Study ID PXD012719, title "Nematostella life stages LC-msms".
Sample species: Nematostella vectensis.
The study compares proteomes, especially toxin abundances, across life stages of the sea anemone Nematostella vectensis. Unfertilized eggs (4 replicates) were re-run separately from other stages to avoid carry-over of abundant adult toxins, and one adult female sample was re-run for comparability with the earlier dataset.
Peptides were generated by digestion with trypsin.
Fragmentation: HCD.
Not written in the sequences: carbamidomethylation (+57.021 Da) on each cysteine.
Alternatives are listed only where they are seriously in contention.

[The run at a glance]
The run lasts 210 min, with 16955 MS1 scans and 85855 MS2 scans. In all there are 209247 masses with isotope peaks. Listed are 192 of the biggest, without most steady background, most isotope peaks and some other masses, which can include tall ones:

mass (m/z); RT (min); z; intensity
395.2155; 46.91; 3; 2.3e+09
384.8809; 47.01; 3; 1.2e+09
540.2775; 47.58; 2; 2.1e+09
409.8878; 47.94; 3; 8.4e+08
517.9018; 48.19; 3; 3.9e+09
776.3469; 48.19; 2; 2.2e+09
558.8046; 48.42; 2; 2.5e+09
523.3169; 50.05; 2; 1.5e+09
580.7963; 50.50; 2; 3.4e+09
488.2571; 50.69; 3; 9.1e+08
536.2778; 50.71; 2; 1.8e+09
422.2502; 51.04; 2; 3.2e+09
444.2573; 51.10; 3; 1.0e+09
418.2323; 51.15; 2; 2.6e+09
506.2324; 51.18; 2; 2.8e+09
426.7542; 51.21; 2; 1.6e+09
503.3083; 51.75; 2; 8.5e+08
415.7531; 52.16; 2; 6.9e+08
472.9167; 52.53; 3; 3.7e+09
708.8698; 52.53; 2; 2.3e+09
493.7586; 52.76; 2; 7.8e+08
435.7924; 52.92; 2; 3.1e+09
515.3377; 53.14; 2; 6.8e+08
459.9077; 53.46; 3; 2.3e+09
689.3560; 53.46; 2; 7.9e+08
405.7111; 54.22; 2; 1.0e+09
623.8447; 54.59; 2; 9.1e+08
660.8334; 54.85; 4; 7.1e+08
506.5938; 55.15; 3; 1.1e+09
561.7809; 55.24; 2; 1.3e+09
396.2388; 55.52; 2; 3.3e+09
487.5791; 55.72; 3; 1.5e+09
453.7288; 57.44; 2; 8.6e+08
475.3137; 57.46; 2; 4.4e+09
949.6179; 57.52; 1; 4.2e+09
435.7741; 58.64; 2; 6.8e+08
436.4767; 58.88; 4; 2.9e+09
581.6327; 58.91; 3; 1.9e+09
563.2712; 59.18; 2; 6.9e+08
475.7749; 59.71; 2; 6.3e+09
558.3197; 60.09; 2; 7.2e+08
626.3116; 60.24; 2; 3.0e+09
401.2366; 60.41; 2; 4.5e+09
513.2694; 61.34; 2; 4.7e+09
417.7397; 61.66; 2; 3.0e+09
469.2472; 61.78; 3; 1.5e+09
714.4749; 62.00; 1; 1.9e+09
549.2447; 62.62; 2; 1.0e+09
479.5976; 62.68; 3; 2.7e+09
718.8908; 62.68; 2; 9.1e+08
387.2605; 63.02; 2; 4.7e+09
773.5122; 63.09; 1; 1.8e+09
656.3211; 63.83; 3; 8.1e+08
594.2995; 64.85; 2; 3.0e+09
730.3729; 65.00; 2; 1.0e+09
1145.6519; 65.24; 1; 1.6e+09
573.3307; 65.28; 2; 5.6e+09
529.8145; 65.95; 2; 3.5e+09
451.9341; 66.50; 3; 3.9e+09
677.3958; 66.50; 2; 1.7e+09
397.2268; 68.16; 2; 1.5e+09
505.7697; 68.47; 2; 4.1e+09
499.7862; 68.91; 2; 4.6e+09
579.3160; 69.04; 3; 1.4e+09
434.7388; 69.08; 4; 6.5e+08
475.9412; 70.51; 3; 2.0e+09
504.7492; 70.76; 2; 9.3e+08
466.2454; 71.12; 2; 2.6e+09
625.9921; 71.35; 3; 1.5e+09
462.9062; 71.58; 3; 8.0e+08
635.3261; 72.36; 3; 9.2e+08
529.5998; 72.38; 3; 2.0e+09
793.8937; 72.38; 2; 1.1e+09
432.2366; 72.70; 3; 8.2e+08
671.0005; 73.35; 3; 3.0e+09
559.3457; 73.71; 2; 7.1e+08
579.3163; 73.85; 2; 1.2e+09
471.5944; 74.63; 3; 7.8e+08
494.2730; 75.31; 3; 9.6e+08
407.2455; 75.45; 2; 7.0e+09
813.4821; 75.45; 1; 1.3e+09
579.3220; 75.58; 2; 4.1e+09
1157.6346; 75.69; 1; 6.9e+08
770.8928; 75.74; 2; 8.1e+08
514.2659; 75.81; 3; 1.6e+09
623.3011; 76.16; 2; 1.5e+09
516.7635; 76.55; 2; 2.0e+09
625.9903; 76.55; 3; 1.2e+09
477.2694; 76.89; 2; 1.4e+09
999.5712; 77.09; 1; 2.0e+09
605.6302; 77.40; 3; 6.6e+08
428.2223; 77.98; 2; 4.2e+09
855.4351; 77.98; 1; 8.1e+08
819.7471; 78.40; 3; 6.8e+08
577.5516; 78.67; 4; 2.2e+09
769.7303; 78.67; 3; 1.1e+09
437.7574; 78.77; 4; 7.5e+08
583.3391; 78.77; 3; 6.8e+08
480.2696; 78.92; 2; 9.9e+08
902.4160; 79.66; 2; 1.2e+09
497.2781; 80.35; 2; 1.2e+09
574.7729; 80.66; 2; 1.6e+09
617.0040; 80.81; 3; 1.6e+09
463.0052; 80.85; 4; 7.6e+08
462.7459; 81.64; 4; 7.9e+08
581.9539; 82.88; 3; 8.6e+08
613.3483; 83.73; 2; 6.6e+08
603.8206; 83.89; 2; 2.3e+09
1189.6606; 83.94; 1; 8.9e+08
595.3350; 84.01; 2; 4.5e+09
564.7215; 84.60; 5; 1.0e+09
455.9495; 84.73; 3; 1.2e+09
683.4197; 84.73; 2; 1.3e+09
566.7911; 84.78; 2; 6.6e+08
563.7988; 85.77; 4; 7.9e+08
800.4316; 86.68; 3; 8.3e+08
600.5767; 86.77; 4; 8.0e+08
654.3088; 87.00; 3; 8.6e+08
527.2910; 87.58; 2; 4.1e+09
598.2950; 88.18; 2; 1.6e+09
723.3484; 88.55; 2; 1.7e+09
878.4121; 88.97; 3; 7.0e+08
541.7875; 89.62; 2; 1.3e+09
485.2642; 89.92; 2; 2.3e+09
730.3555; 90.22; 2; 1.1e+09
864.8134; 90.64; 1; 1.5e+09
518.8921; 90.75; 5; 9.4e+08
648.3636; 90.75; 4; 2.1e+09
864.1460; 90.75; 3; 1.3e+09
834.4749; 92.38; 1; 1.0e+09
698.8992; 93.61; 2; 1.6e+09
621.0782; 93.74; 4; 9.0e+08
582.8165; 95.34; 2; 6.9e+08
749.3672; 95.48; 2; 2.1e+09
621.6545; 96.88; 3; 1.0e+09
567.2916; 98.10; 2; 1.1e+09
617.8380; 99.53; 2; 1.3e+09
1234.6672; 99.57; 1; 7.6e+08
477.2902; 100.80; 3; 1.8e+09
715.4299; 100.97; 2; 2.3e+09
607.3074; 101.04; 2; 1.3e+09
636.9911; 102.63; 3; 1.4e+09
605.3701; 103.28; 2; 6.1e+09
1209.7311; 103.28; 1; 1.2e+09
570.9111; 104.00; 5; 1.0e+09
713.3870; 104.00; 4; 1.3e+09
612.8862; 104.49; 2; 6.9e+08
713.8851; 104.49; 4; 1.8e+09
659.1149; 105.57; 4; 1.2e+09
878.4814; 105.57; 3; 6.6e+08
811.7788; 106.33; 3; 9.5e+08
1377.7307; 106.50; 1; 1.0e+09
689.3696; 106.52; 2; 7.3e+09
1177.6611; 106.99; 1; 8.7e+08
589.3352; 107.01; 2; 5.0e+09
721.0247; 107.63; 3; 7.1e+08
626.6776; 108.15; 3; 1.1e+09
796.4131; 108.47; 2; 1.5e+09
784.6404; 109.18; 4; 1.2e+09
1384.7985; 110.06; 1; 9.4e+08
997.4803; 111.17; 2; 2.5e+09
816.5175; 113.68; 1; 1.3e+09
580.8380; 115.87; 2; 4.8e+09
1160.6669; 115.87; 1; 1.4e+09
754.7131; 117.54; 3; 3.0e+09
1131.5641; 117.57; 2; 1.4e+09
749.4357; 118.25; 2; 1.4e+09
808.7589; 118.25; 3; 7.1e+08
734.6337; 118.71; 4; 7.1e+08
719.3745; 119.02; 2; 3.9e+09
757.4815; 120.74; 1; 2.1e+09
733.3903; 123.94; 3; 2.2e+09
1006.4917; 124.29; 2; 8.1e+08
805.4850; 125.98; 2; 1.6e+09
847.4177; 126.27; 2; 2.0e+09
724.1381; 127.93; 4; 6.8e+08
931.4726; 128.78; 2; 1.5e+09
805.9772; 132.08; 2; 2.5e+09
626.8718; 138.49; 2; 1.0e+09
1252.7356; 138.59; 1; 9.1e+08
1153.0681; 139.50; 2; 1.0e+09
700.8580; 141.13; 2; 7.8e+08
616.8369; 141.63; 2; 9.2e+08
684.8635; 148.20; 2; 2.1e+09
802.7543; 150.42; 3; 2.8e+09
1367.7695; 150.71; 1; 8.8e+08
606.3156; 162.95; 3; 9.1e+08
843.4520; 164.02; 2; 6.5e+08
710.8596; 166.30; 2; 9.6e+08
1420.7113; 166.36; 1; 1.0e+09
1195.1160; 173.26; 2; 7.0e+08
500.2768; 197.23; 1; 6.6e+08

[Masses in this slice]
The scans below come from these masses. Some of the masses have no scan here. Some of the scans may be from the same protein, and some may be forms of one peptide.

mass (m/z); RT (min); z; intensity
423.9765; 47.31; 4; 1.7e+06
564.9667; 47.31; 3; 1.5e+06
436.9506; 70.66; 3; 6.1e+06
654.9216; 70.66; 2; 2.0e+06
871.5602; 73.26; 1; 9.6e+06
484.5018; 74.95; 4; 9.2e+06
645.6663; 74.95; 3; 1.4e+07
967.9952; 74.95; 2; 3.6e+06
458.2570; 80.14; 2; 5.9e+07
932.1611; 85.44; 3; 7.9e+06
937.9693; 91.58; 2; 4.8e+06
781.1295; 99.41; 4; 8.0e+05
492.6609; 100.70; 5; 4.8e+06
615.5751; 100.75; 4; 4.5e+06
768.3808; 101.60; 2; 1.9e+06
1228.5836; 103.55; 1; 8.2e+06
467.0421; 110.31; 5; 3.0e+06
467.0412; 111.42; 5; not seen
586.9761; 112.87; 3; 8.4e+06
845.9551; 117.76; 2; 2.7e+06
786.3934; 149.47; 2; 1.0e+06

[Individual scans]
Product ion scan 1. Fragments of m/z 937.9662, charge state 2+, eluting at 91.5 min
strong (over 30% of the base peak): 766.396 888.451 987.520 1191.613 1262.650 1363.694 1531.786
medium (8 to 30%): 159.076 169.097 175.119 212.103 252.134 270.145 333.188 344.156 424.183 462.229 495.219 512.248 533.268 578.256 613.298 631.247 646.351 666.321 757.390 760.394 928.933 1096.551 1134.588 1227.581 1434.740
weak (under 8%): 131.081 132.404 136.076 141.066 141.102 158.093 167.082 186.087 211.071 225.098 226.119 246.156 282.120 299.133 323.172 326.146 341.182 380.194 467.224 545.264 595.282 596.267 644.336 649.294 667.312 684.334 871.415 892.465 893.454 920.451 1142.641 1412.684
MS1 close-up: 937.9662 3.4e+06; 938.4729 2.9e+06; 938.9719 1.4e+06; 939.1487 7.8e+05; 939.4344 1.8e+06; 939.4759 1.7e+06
Explained peaks: a2 at 131.081 | b2-H2O at 141.066 | internal PA-CO at 141.102 | y1-NH3 at 158.093 | b2 at 159.076 | internal PA at 169.097 | y1 at 175.119 | internal AN at 186.087 | b3-H2O at 212.103 | y2 at 246.156 | internal PAT-H2O at 252.134 | internal PAT at 270.145 | b4-H2O at 326.146 | y3 at 333.188 | internal PATA at 341.182 | b4 at 344.156 | b5-NH3 at 424.183 | y4 at 462.229 | b6-NH3 at 495.219 | b6 at 512.248 | y5 at 533.268 | b7-H2O at 595.282 | b7-NH3 at 596.267 | b7 at 613.298 | y6 at 646.351 | b8-H2O at 666.321 | b8 at 684.334 | y15-H2O++ at 757.390 | y7 at 760.394 | y15++ at 766.396 | y8 at 888.451 | y9 at 987.520 | y10 at 1134.588 | y11 at 1191.613 | y12 at 1262.650 | y13 at 1363.694 | y14 at 1434.740 | y15 at 1531.786
Best candidate: GTANPATAGFVQNLAESAR (confidence 0.90)

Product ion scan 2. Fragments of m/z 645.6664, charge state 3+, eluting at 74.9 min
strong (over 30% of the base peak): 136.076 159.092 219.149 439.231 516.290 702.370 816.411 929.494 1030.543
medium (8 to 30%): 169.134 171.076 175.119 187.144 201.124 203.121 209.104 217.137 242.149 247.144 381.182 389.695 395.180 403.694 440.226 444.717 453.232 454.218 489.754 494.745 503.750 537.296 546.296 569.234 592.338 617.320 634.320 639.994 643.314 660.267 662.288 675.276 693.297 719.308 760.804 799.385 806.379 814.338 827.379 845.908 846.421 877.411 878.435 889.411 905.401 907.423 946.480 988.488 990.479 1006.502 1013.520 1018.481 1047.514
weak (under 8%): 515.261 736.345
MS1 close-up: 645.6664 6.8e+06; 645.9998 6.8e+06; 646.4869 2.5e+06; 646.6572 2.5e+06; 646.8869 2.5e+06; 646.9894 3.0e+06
Explained peaks: imm. Y at 136.076 | imm. W at 159.092 | y1 at 175.119 | internal VT at 201.124 | b6-NH3++ at 395.180 | b6++ at 403.694 | b7-NH3++ at 444.717 | b7++ at 453.232 | b8-H2O++ at 494.745 | b8++ at 503.750 | b4 at 515.261 | y4 at 516.290 | b10++ at 617.320 | precursor-NH3+++ at 639.994 | b5 at 643.314 | y5 at 702.370 | y6-NH3 at 799.385 | b6 at 806.379 | y6 at 816.411 | y7 at 929.494 | b8-H2O at 988.488 | b8 at 1006.502 | y8-NH3 at 1013.520 | y8 at 1030.543
Best candidate: KDRDQYVTINWNNIR (confidence 0.99)

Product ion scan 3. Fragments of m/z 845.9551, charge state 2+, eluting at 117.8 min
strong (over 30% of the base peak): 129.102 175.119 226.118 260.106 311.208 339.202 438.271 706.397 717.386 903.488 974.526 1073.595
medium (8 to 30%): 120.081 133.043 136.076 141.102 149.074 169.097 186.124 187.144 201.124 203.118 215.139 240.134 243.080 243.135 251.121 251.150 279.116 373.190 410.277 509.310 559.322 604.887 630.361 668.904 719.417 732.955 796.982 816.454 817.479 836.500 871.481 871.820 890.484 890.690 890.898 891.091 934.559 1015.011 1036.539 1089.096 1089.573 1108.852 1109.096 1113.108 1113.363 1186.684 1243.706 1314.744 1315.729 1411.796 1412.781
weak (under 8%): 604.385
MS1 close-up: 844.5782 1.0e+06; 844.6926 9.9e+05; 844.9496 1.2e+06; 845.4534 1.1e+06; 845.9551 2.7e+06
Explained peaks: imm. F at 120.081 | y1 at 175.119 | internal PAG at 226.118 | a2 at 251.121 | b2 at 279.116 | internal PAGL at 339.202 | internal PAGLV at 438.271 | internal PAGLVA at 509.310 | y5 at 559.322 | y6 at 630.361 | y15++ at 706.397 | y7 at 717.386 | y8 at 816.454 | y9 at 903.488 | y10 at 974.526 | y11 at 1073.595 | y12 at 1186.684 | y13 at 1243.706 | y14 at 1314.744 | y15 at 1411.796
Best candidate: FMPAGLVASVSAAEALR with an M+1 precursor (confidence 0.99)

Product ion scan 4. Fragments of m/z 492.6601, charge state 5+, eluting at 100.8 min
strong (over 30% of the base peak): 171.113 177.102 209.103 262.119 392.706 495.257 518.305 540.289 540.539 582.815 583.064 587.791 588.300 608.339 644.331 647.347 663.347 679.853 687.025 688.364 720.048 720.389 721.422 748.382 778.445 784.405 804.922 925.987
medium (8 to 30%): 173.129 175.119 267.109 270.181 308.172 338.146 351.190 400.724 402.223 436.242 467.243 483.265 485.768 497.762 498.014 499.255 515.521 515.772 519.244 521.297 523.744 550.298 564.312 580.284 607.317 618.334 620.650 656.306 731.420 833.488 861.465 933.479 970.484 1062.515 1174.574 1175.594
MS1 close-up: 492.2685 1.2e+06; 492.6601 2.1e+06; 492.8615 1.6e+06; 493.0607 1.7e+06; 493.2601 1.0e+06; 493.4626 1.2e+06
Explained peaks: internal GIV at 270.181 | internal VAH at 308.172 | internal AHE at 338.146 | y6++ at 392.706 | y12+++ at 499.255 | y4 at 518.305 | y9++ at 587.791 | y10++ at 644.331 | y5 at 647.347 | y16+++ at 663.347 | y11++ at 679.853 | y17+++ at 687.025 | y18+++ at 720.048 | y18+++ 13C at 720.389 | y12++ at 748.382 | y6 at 784.405 | y13++ at 804.922 | y14++ at 861.465 | y15++ at 925.987 | y7 at 970.484 | y9 at 1174.574
Best candidate: MGIVAHEILHALGFWHEQSRK (confidence 0.99)

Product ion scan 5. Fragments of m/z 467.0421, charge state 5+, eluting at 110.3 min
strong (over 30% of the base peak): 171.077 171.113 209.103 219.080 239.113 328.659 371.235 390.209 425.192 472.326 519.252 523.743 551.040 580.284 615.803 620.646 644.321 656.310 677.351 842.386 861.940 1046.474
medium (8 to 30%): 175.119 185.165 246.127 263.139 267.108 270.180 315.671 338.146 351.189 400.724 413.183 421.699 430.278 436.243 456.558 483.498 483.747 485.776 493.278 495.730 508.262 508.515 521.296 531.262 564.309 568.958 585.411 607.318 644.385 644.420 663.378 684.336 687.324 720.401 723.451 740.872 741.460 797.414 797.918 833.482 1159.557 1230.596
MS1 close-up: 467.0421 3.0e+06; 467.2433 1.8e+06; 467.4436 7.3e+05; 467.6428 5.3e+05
Against scan 4, the neutral mass is about 128.09 Da lighter. Moved by the same mass, divided by the ion's charge: that scan's y4 to 390.209 (y3 here), y5 to 519.252 (y4 here), y6 to 656.310 (y5 here), y6++ to 328.659 (y5++ here), y7 to 842.386 (y6 here).
Explained peaks: internal GI at 171.113 | y1 at 175.119 | internal AH at 209.103 | internal HE-CO at 239.113 | internal HE at 267.108 | internal GIV at 270.180 | y5++ at 328.659 | internal AHE at 338.146 | y3 at 390.209 | y6-NH3++ at 413.183 | y6++ at 421.699 | y11+++ at 456.558 | internal HEIL at 493.278 | y4 at 519.252 | y8++ at 523.743 | y9++ at 580.284 | y10++ at 615.803 | y15+++ at 620.646 | y16+++ at 644.321 | y5 at 656.310 | y17+++ at 677.351 | y11++ at 684.336 | y12++ at 740.872 | y13++ at 797.414 | y13++ 13C at 797.918 | y6 at 842.386 | y14++ at 861.940 | y8 at 1046.474 | y9 at 1159.557 | y10 at 1230.596
Best candidate: MGIVAHEILHALGFWHEQSR (confidence 0.99)

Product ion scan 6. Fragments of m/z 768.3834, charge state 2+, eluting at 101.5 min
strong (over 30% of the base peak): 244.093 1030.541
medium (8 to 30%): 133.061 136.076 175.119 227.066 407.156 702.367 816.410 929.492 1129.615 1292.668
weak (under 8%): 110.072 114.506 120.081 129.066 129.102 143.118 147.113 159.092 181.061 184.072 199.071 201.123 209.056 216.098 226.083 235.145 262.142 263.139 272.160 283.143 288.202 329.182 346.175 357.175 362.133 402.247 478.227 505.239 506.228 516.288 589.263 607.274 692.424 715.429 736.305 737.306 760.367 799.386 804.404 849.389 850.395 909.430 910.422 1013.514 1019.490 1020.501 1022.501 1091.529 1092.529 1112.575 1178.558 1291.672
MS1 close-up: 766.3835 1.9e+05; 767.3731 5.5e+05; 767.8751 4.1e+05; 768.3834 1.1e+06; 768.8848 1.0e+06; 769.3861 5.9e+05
Relative to scan 2, this peptide measures about 399.23 Da lighter. Recurring here: scan 2's y1, y4, y5, y6, y7 and y8. Moved by the same mass: scan 2's b5 to 244.093 (b2 here), b6 to 407.156 (b3 here), b8 to 607.274 (b5 here).
Explained peaks: imm. Y at 136.076 | imm. W at 159.092 | y1 at 175.119 | internal VT at 201.123 | a2 at 216.098 | b2-H2O at 226.083 | b2-NH3 at 227.066 | internal YV-CO at 235.145 | b2 at 244.093 | internal YV at 263.139 | y2 at 288.202 | internal TIN at 329.182 | y3 at 402.247 | b3 at 407.156 | a4 at 478.227 | b4 at 506.228 | y4 at 516.288 | b5-H2O at 589.263 | b5 at 607.274 | y5 at 702.367 | y6-NH3 at 799.386 | y6 at 816.410 | y7 at 929.492 | y8-NH3 at 1013.514 | y8 at 1030.541 | y9-NH3 at 1112.575 | y9 at 1129.615 | y10 at 1292.668
Best candidate: DQYVTINWNNIR (confidence 0.99)

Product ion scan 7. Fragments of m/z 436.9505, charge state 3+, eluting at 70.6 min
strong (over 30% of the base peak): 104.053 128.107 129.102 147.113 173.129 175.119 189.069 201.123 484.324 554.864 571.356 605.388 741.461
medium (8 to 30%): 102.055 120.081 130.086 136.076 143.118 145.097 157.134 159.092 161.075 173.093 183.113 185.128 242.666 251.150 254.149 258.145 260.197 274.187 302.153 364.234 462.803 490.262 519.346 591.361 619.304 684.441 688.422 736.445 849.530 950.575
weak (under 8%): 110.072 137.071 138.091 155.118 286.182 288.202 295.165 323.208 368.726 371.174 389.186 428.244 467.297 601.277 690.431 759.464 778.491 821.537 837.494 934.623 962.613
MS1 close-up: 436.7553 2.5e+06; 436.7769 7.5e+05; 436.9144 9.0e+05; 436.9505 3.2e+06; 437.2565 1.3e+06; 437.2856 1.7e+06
Explained peaks: y1-H2O at 129.102 | y1-NH3 at 130.086 | y1 at 147.113 | a2 at 173.129 | b2-H2O at 183.113 | b2 at 201.123 | b3-H2O at 254.149 | y2 at 260.197 | y8++ at 462.803 | y9++ at 519.346 | y10++ at 554.864 | y11++ at 605.388
Best candidate: VTALGRPQLLLK (confidence 0.99)
Further peaks fit a co-eluting peptide: MGLSPVLR (2+, m/z 436.75): y1 at 175.119 | b2 at 189.069 | y2 at 288.202 | b3 at 302.153 | b4 at 389.186 | y4 at 484.324 | y5 at 571.356 | y6 at 684.441 | y7 at 741.461

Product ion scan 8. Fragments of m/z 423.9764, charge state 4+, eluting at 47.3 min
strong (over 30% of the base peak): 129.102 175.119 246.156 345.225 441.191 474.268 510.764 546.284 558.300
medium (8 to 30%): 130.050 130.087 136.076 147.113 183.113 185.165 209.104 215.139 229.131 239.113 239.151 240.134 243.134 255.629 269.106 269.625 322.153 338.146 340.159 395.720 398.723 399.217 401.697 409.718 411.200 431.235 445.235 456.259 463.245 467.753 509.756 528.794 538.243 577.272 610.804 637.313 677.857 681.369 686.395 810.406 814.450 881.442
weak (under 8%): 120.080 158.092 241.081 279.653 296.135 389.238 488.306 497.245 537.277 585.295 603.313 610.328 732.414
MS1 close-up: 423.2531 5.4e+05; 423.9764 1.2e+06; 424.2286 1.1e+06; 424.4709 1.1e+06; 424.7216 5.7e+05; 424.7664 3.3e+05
Explained peaks: y1-NH3 at 158.092 | y1 at 175.119 | b2 at 269.106 | b5++ at 269.625 | y5++ at 279.653 | y7-H2O++ at 398.723 | y7-NH3++ at 399.217 | b4 at 441.191 | y8-H2O++ at 463.245 | y9++ at 528.794 | b5 at 538.243 | y5 at 558.300 | b6 at 637.313 | y6 at 686.395 | y7 at 814.450
Best candidate: MHATPVLEQKPASQR (confidence 0.99)

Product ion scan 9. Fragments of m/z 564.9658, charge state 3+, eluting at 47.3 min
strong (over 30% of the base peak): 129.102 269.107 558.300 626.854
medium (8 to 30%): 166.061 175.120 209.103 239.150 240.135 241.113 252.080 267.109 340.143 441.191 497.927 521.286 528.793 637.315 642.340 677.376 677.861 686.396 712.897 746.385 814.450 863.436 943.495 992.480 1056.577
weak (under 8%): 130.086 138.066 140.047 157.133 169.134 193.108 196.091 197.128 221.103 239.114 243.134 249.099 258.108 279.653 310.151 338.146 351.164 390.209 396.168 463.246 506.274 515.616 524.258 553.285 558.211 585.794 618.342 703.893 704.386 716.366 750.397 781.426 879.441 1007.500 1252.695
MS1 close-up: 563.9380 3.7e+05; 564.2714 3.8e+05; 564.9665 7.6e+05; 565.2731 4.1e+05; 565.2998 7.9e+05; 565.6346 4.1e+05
The same neutral mass as scan 8, in a different charge state and at about the same time. Recurring here: scan 8's b4, b6, y1, y5, y5++, y6, y7 and y9++.
Explained peaks: internal PV-CO at 169.134 | y1 at 175.120 | internal PV at 197.128 | internal HA at 209.103 | b4++ at 221.103 | a2 at 241.113 | internal LE at 243.134 | internal EQ at 258.108 | b2 at 269.107 | y5++ at 279.653 | b6-H2O++ at 310.151 | b3 at 340.143 | y3 at 390.209 | b4 at 441.191 | y8-H2O++ at 463.246 | y14+++ at 521.286 | y9++ at 528.793 | y5 at 558.300 | y11-NH3++ at 618.342 | y11++ at 626.854 | b6 at 637.315 | y12++ at 677.376 | y6 at 686.396 | y13-H2O++ at 703.893 | y13-NH3++ at 704.386 | y13++ at 712.897 | b7 at 750.397 | y14++ at 781.426 | y7 at 814.450 | b8 at 879.441 | y8 at 943.495 | b9 at 1007.500 | y9 at 1056.577 | y11 at 1252.695
Best candidate: MHATPVLEQKPASQR (confidence 0.99)

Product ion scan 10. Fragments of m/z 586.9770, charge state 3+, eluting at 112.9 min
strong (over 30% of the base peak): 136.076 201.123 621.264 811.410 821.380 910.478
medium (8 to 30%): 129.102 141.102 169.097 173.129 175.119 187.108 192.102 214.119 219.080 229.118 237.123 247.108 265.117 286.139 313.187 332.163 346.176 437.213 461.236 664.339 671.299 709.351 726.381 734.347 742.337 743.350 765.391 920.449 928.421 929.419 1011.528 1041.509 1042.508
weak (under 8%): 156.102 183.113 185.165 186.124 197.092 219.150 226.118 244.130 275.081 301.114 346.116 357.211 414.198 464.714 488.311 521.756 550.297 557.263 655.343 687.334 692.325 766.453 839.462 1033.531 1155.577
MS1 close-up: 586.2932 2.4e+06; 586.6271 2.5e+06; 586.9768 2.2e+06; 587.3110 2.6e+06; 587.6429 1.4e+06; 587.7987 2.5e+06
Explained peaks: y1-H2O at 129.102 | a2 at 186.124 | b2-NH3 at 197.092 | b2 at 214.119 | internal NDA at 301.114 | b3 at 313.187 | internal CNA at 346.116 | internal LNDA at 414.198 | y4 at 461.236 | y5 at 621.264 | b6 at 655.343 | b7-NH3 at 709.351 | b7 at 726.381 | y6 at 734.347 | y7 at 821.380 | b8 at 839.462 | y8 at 920.449 | y9 at 1033.531
Best candidate: VNVLNDALVSICNAEK (confidence 0.90)

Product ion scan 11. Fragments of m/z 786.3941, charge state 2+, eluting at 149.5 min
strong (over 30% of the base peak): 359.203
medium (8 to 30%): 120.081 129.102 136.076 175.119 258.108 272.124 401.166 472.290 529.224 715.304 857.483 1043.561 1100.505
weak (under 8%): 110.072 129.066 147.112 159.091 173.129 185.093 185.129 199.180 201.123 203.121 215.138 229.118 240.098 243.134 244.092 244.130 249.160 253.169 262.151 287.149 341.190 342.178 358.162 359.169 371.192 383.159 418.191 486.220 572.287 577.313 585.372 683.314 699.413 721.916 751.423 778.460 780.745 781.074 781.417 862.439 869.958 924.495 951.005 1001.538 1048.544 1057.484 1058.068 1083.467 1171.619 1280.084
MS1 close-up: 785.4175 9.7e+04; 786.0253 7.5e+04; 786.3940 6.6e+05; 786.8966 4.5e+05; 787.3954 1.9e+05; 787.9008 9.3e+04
Explained peaks: imm. W at 159.091 | y1 at 175.119 | internal PS at 185.093 | internal IE-CO at 215.138 | internal EQ-H2O at 240.098 | internal IE at 243.134 | a2 at 244.130 | internal EQ at 258.108 | y2 at 262.151 | b2 at 272.124 | y3-H2O at 341.190 | y3-NH3 at 342.178 | y3 at 359.203 | internal IEQ at 371.192 | b3-H2O at 383.159 | b3 at 401.166 | y4 at 472.290 | b4 at 529.224 | y10-H2O++ at 577.313 | y5 at 585.372 | y6 at 699.413 | b5 at 715.304 | y8 at 857.483 | y9 at 1043.561 | b9-NH3 at 1083.467 | b9 at 1100.505 | y10 at 1171.619
Best candidate: (+43.01)-DIEQWASNLLPSR (confidence 0.85)

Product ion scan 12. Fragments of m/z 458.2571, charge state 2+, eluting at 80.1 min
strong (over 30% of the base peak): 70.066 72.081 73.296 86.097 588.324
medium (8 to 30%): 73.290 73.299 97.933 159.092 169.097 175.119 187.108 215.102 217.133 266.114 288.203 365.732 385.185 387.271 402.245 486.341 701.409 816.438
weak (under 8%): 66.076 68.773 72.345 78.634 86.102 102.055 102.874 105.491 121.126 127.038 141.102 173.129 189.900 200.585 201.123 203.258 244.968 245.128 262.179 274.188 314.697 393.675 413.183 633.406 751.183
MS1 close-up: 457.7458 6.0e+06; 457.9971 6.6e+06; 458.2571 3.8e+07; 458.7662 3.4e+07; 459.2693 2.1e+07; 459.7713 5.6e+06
Explained peaks: imm. V at 72.081 | imm. L/I at 86.097 | imm. W at 159.092 | y1 at 175.119 | a2 at 187.108 | b2 at 215.102 | y2 at 274.188 | y3 at 402.245 | y4 at 588.324 | y5 at 701.409 | y6 at 816.438
Best candidate: VDIWQVR (confidence 0.99)

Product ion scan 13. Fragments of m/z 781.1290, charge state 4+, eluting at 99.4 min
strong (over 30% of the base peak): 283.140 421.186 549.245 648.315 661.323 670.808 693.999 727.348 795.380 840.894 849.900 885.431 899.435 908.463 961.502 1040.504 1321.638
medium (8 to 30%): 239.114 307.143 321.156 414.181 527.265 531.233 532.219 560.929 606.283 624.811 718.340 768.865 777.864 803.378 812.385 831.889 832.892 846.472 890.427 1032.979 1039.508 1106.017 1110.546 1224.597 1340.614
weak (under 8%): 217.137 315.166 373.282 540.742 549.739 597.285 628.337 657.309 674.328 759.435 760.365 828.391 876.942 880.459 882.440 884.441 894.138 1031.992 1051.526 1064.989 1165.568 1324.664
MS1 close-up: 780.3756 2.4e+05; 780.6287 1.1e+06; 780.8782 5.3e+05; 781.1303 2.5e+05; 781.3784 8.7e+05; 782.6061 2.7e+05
Explained peaks: b2 at 239.114 | internal PNA at 283.140 | y2 at 307.143 | internal PNAM at 414.181 | y3 at 421.186 | internal PNAMI at 527.265 | y4-H2O at 531.233 | y4-NH3 at 532.219 | b10-H2O++ at 540.742 | y4 at 549.245 | b10++ at 549.739 | b11-H2O++ at 597.285 | b11++ at 606.283 | y5 at 648.315 | y11++ at 661.323 | b12++ at 670.808 | b20+++ at 693.999 | b13-H2O++ at 718.340 | b13++ at 727.348 | b14-H2O++ at 768.865 | b14++ at 777.864 | y6 at 795.380 | b15-H2O++ at 812.385 | b16-H2O++ at 840.894 | b16++ at 849.900 | b17-H2O++ at 890.427 | b17++ at 899.435 | y7 at 908.463 | b20-NH3++ at 1031.992 | y8 at 1039.508 | b20++ at 1040.504 | b21++ at 1106.017 | y9 at 1110.546 | y10 at 1224.597 | y11 at 1321.638 | b12 at 1340.614
Best candidate: HTISDRDGESIELTSGVPNAMIFVQNCK with an M+3 precursor (confidence 0.99)

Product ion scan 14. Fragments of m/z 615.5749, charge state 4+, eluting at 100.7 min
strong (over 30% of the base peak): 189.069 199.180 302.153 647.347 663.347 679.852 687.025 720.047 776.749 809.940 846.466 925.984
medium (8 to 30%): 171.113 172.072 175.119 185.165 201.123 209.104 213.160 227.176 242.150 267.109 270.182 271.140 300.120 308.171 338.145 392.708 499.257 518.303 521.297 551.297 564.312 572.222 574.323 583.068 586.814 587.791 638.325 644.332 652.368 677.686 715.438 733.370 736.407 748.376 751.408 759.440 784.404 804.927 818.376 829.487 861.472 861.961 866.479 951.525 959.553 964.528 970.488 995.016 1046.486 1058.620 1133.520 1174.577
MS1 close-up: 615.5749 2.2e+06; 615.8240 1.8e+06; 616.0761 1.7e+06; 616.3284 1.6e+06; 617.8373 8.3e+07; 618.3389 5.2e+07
Same neutral mass as scan 4, at another charge and at about the same time. The peaks in common include that scan's y12++, y12+++, y13++, y14++, y15++, y16+++, y17+++ and y18+++.
Explained peaks: internal GI at 171.113 | internal IV-CO at 185.165 | b2 at 189.069 | internal IL-CO at 199.180 | internal AH at 209.104 | internal IV at 213.160 | internal IL at 227.176 | internal ALG at 242.150 | internal HE at 267.109 | internal GIV at 270.182 | b3 at 302.153 | internal VAH at 308.171 | internal AHE at 338.145 | y6++ at 392.708 | y12+++ at 499.257 | y4 at 518.303 | b10++ at 551.297 | b11++ at 586.814 | y9++ at 587.791 | y10++ at 644.332 | y5 at 647.347 | y16+++ at 663.347 | y11++ at 679.852 | y17+++ at 687.025 | y18+++ at 720.047 | y12++ at 748.376 | y20+++ at 776.749 | y6 at 784.404 | y13++ at 804.927 | y14++ at 861.472 | y15++ at 925.984 | b9 at 964.528 | y7 at 970.488 | y9 at 1174.577
Best candidate: MGIVAHEILHALGFWHEQSRK (confidence 0.99)

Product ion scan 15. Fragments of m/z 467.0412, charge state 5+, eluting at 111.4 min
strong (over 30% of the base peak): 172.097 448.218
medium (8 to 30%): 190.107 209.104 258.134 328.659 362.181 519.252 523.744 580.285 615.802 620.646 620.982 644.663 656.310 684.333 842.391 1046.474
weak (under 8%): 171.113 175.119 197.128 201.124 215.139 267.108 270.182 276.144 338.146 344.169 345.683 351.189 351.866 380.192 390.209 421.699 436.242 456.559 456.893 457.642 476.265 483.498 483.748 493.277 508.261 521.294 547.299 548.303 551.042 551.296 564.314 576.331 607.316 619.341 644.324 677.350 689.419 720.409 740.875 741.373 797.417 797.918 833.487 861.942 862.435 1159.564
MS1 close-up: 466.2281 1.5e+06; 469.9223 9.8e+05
Same precursor as scan 5. The peaks in common include scan 5's y11++, y11+++, y12++, y13++, y14++, y15+++, y16+++ and y17+++.
Explained peaks: y1 at 175.119 | internal GIV at 270.182 | y5++ at 328.659 | internal AHE at 338.146 | internal HEI-H2O at 362.181 | internal HEI at 380.192 | y3 at 390.209 | y6++ at 421.699 | y11+++ at 456.559 | y11+++ 13C at 456.893 | internal HEIL at 493.277 | y4 at 519.252 | y8++ at 523.744 | b10++ at 551.296 | y9++ at 580.285 | y10++ at 615.802 | y15+++ at 620.646 | y15+++ 13C at 620.982 | y16+++ at 644.324 | y16+++ 13C at 644.663 | y5 at 656.310 | y17+++ at 677.350 | y11++ at 684.333 | y12++ at 740.875 | y12++ 13C at 741.373 | y13++ at 797.417 | y13++ 13C at 797.918 | y6 at 842.391 | y14++ at 861.942 | y8 at 1046.474 | y9 at 1159.564
Best candidate: MGIVAHEILHALGFWHEQSR (confidence 0.99)

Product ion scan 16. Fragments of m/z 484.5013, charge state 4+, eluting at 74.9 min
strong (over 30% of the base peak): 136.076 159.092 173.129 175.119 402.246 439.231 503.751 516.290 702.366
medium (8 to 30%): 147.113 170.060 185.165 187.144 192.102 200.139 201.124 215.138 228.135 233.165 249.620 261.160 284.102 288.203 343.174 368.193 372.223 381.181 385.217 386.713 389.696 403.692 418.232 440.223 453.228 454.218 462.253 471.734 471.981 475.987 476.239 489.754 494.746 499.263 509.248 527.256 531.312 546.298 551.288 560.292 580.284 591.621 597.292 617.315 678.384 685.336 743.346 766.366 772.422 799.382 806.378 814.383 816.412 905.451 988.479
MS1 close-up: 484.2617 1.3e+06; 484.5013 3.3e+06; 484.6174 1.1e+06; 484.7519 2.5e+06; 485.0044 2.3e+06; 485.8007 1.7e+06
The same neutral mass as scan 2, at another charge and at about the same time. The peaks in common include scan 2's b6++, b7++, b8++, b10++, y1, y4, y5 and y6.
Explained peaks: imm. Y at 136.076 | imm. W at 159.092 | internal VT-CO at 173.129 | y1 at 175.119 | internal TI-CO at 187.144 | internal IN-CO at 200.139 | internal VT at 201.124 | internal TI at 215.138 | internal IN at 228.135 | b4-NH3++ at 249.620 | y2 at 288.203 | y5-NH3++ at 343.174 | y3-NH3 at 385.217 | y3 at 402.246 | b6++ at 403.692 | b7++ at 453.228 | b8-H2O++ at 494.746 | y4-NH3 at 499.263 | b8++ at 503.751 | y4 at 516.290 | b9-H2O++ at 551.288 | b9++ at 560.292 | b10++ at 617.315 | y5-NH3 at 685.336 | y5 at 702.366 | y6-NH3 at 799.382 | b6 at 806.378 | y6 at 816.412 | b7 at 905.451 | b8-H2O at 988.479
Best candidate: KDRDQYVTINWNNIR (confidence 0.99)

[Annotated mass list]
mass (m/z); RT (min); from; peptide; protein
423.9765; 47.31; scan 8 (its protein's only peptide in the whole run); MHATPVLEQKPASQR; Aurora kinase (A7SLH0) (rests on one peptide)
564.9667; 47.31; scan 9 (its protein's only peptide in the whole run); MHATPVLEQKPASQR; Aurora kinase (A7SLH0) (rests on one peptide)
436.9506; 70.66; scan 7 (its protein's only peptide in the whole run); VTALGRPQLLLK; Proline dehydrogenase (A7SEU7) (rests on one peptide)
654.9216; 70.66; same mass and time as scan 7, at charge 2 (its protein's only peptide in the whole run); VTALGRPQLLLK; Proline dehydrogenase (A7SEU7) (rests on one peptide)
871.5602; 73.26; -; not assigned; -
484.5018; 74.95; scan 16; KDRDQYVTINWNNIR; Metalloendopeptidase (A7T4M8)
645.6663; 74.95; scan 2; KDRDQYVTINWNNIR; Metalloendopeptidase (A7T4M8)
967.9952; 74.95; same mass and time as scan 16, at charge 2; KDRDQYVTINWNNIR; Metalloendopeptidase (A7T4M8)
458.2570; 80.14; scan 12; VDIWQVR; Metalloendopeptidase (A7T4M8)
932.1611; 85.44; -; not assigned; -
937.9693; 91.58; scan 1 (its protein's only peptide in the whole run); GTANPATAGFVQNLAESAR; v1g226489 (rests on one peptide)
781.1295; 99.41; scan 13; HTISDRDGESIELTSGVPNAMIFVQNCK with an M+3 precursor; C-CAP/cofactor C-like domain-containing protein (A7S3Z2)
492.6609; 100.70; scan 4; MGIVAHEILHALGFWHEQSRK; Metalloendopeptidase (A7T4M8)
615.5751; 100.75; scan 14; MGIVAHEILHALGFWHEQSRK; Metalloendopeptidase (A7T4M8)
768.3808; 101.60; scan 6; DQYVTINWNNIR; Metalloendopeptidase (A7T4M8)
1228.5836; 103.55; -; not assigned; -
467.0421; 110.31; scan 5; MGIVAHEILHALGFWHEQSR; Metalloendopeptidase (A7T4M8)
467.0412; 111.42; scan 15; MGIVAHEILHALGFWHEQSR; Metalloendopeptidase (A7T4M8)
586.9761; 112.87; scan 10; VNVLNDALVSICNAEK; 40S ribosomal protein S15a (A7RJV0)
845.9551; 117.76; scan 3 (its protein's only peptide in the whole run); FMPAGLVASVSAAEALR with an M+1 precursor; Transmembrane protein 14C (A7RMC0) (rests on one peptide)
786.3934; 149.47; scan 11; (+43.01)-DIEQWASNLLPSR; 40S ribosomal protein S15a (A7RJV0)

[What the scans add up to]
- Scans 2, 4, 5, 6, 12, 14, 15 and 16: 5 peptides of Metalloendopeptidase (NEMVEDRAFT_v1g7293, A7T4M8). These scans cover residues 23-57 and 116-122 of its 127 residues.
- Scans 10 and 11: 2 peptides of 40S ribosomal protein S15a (NEMVEDRAFT_v1g159589, A7RJV0). These scans cover residues 4-19 and 85-97 of its 130 residues.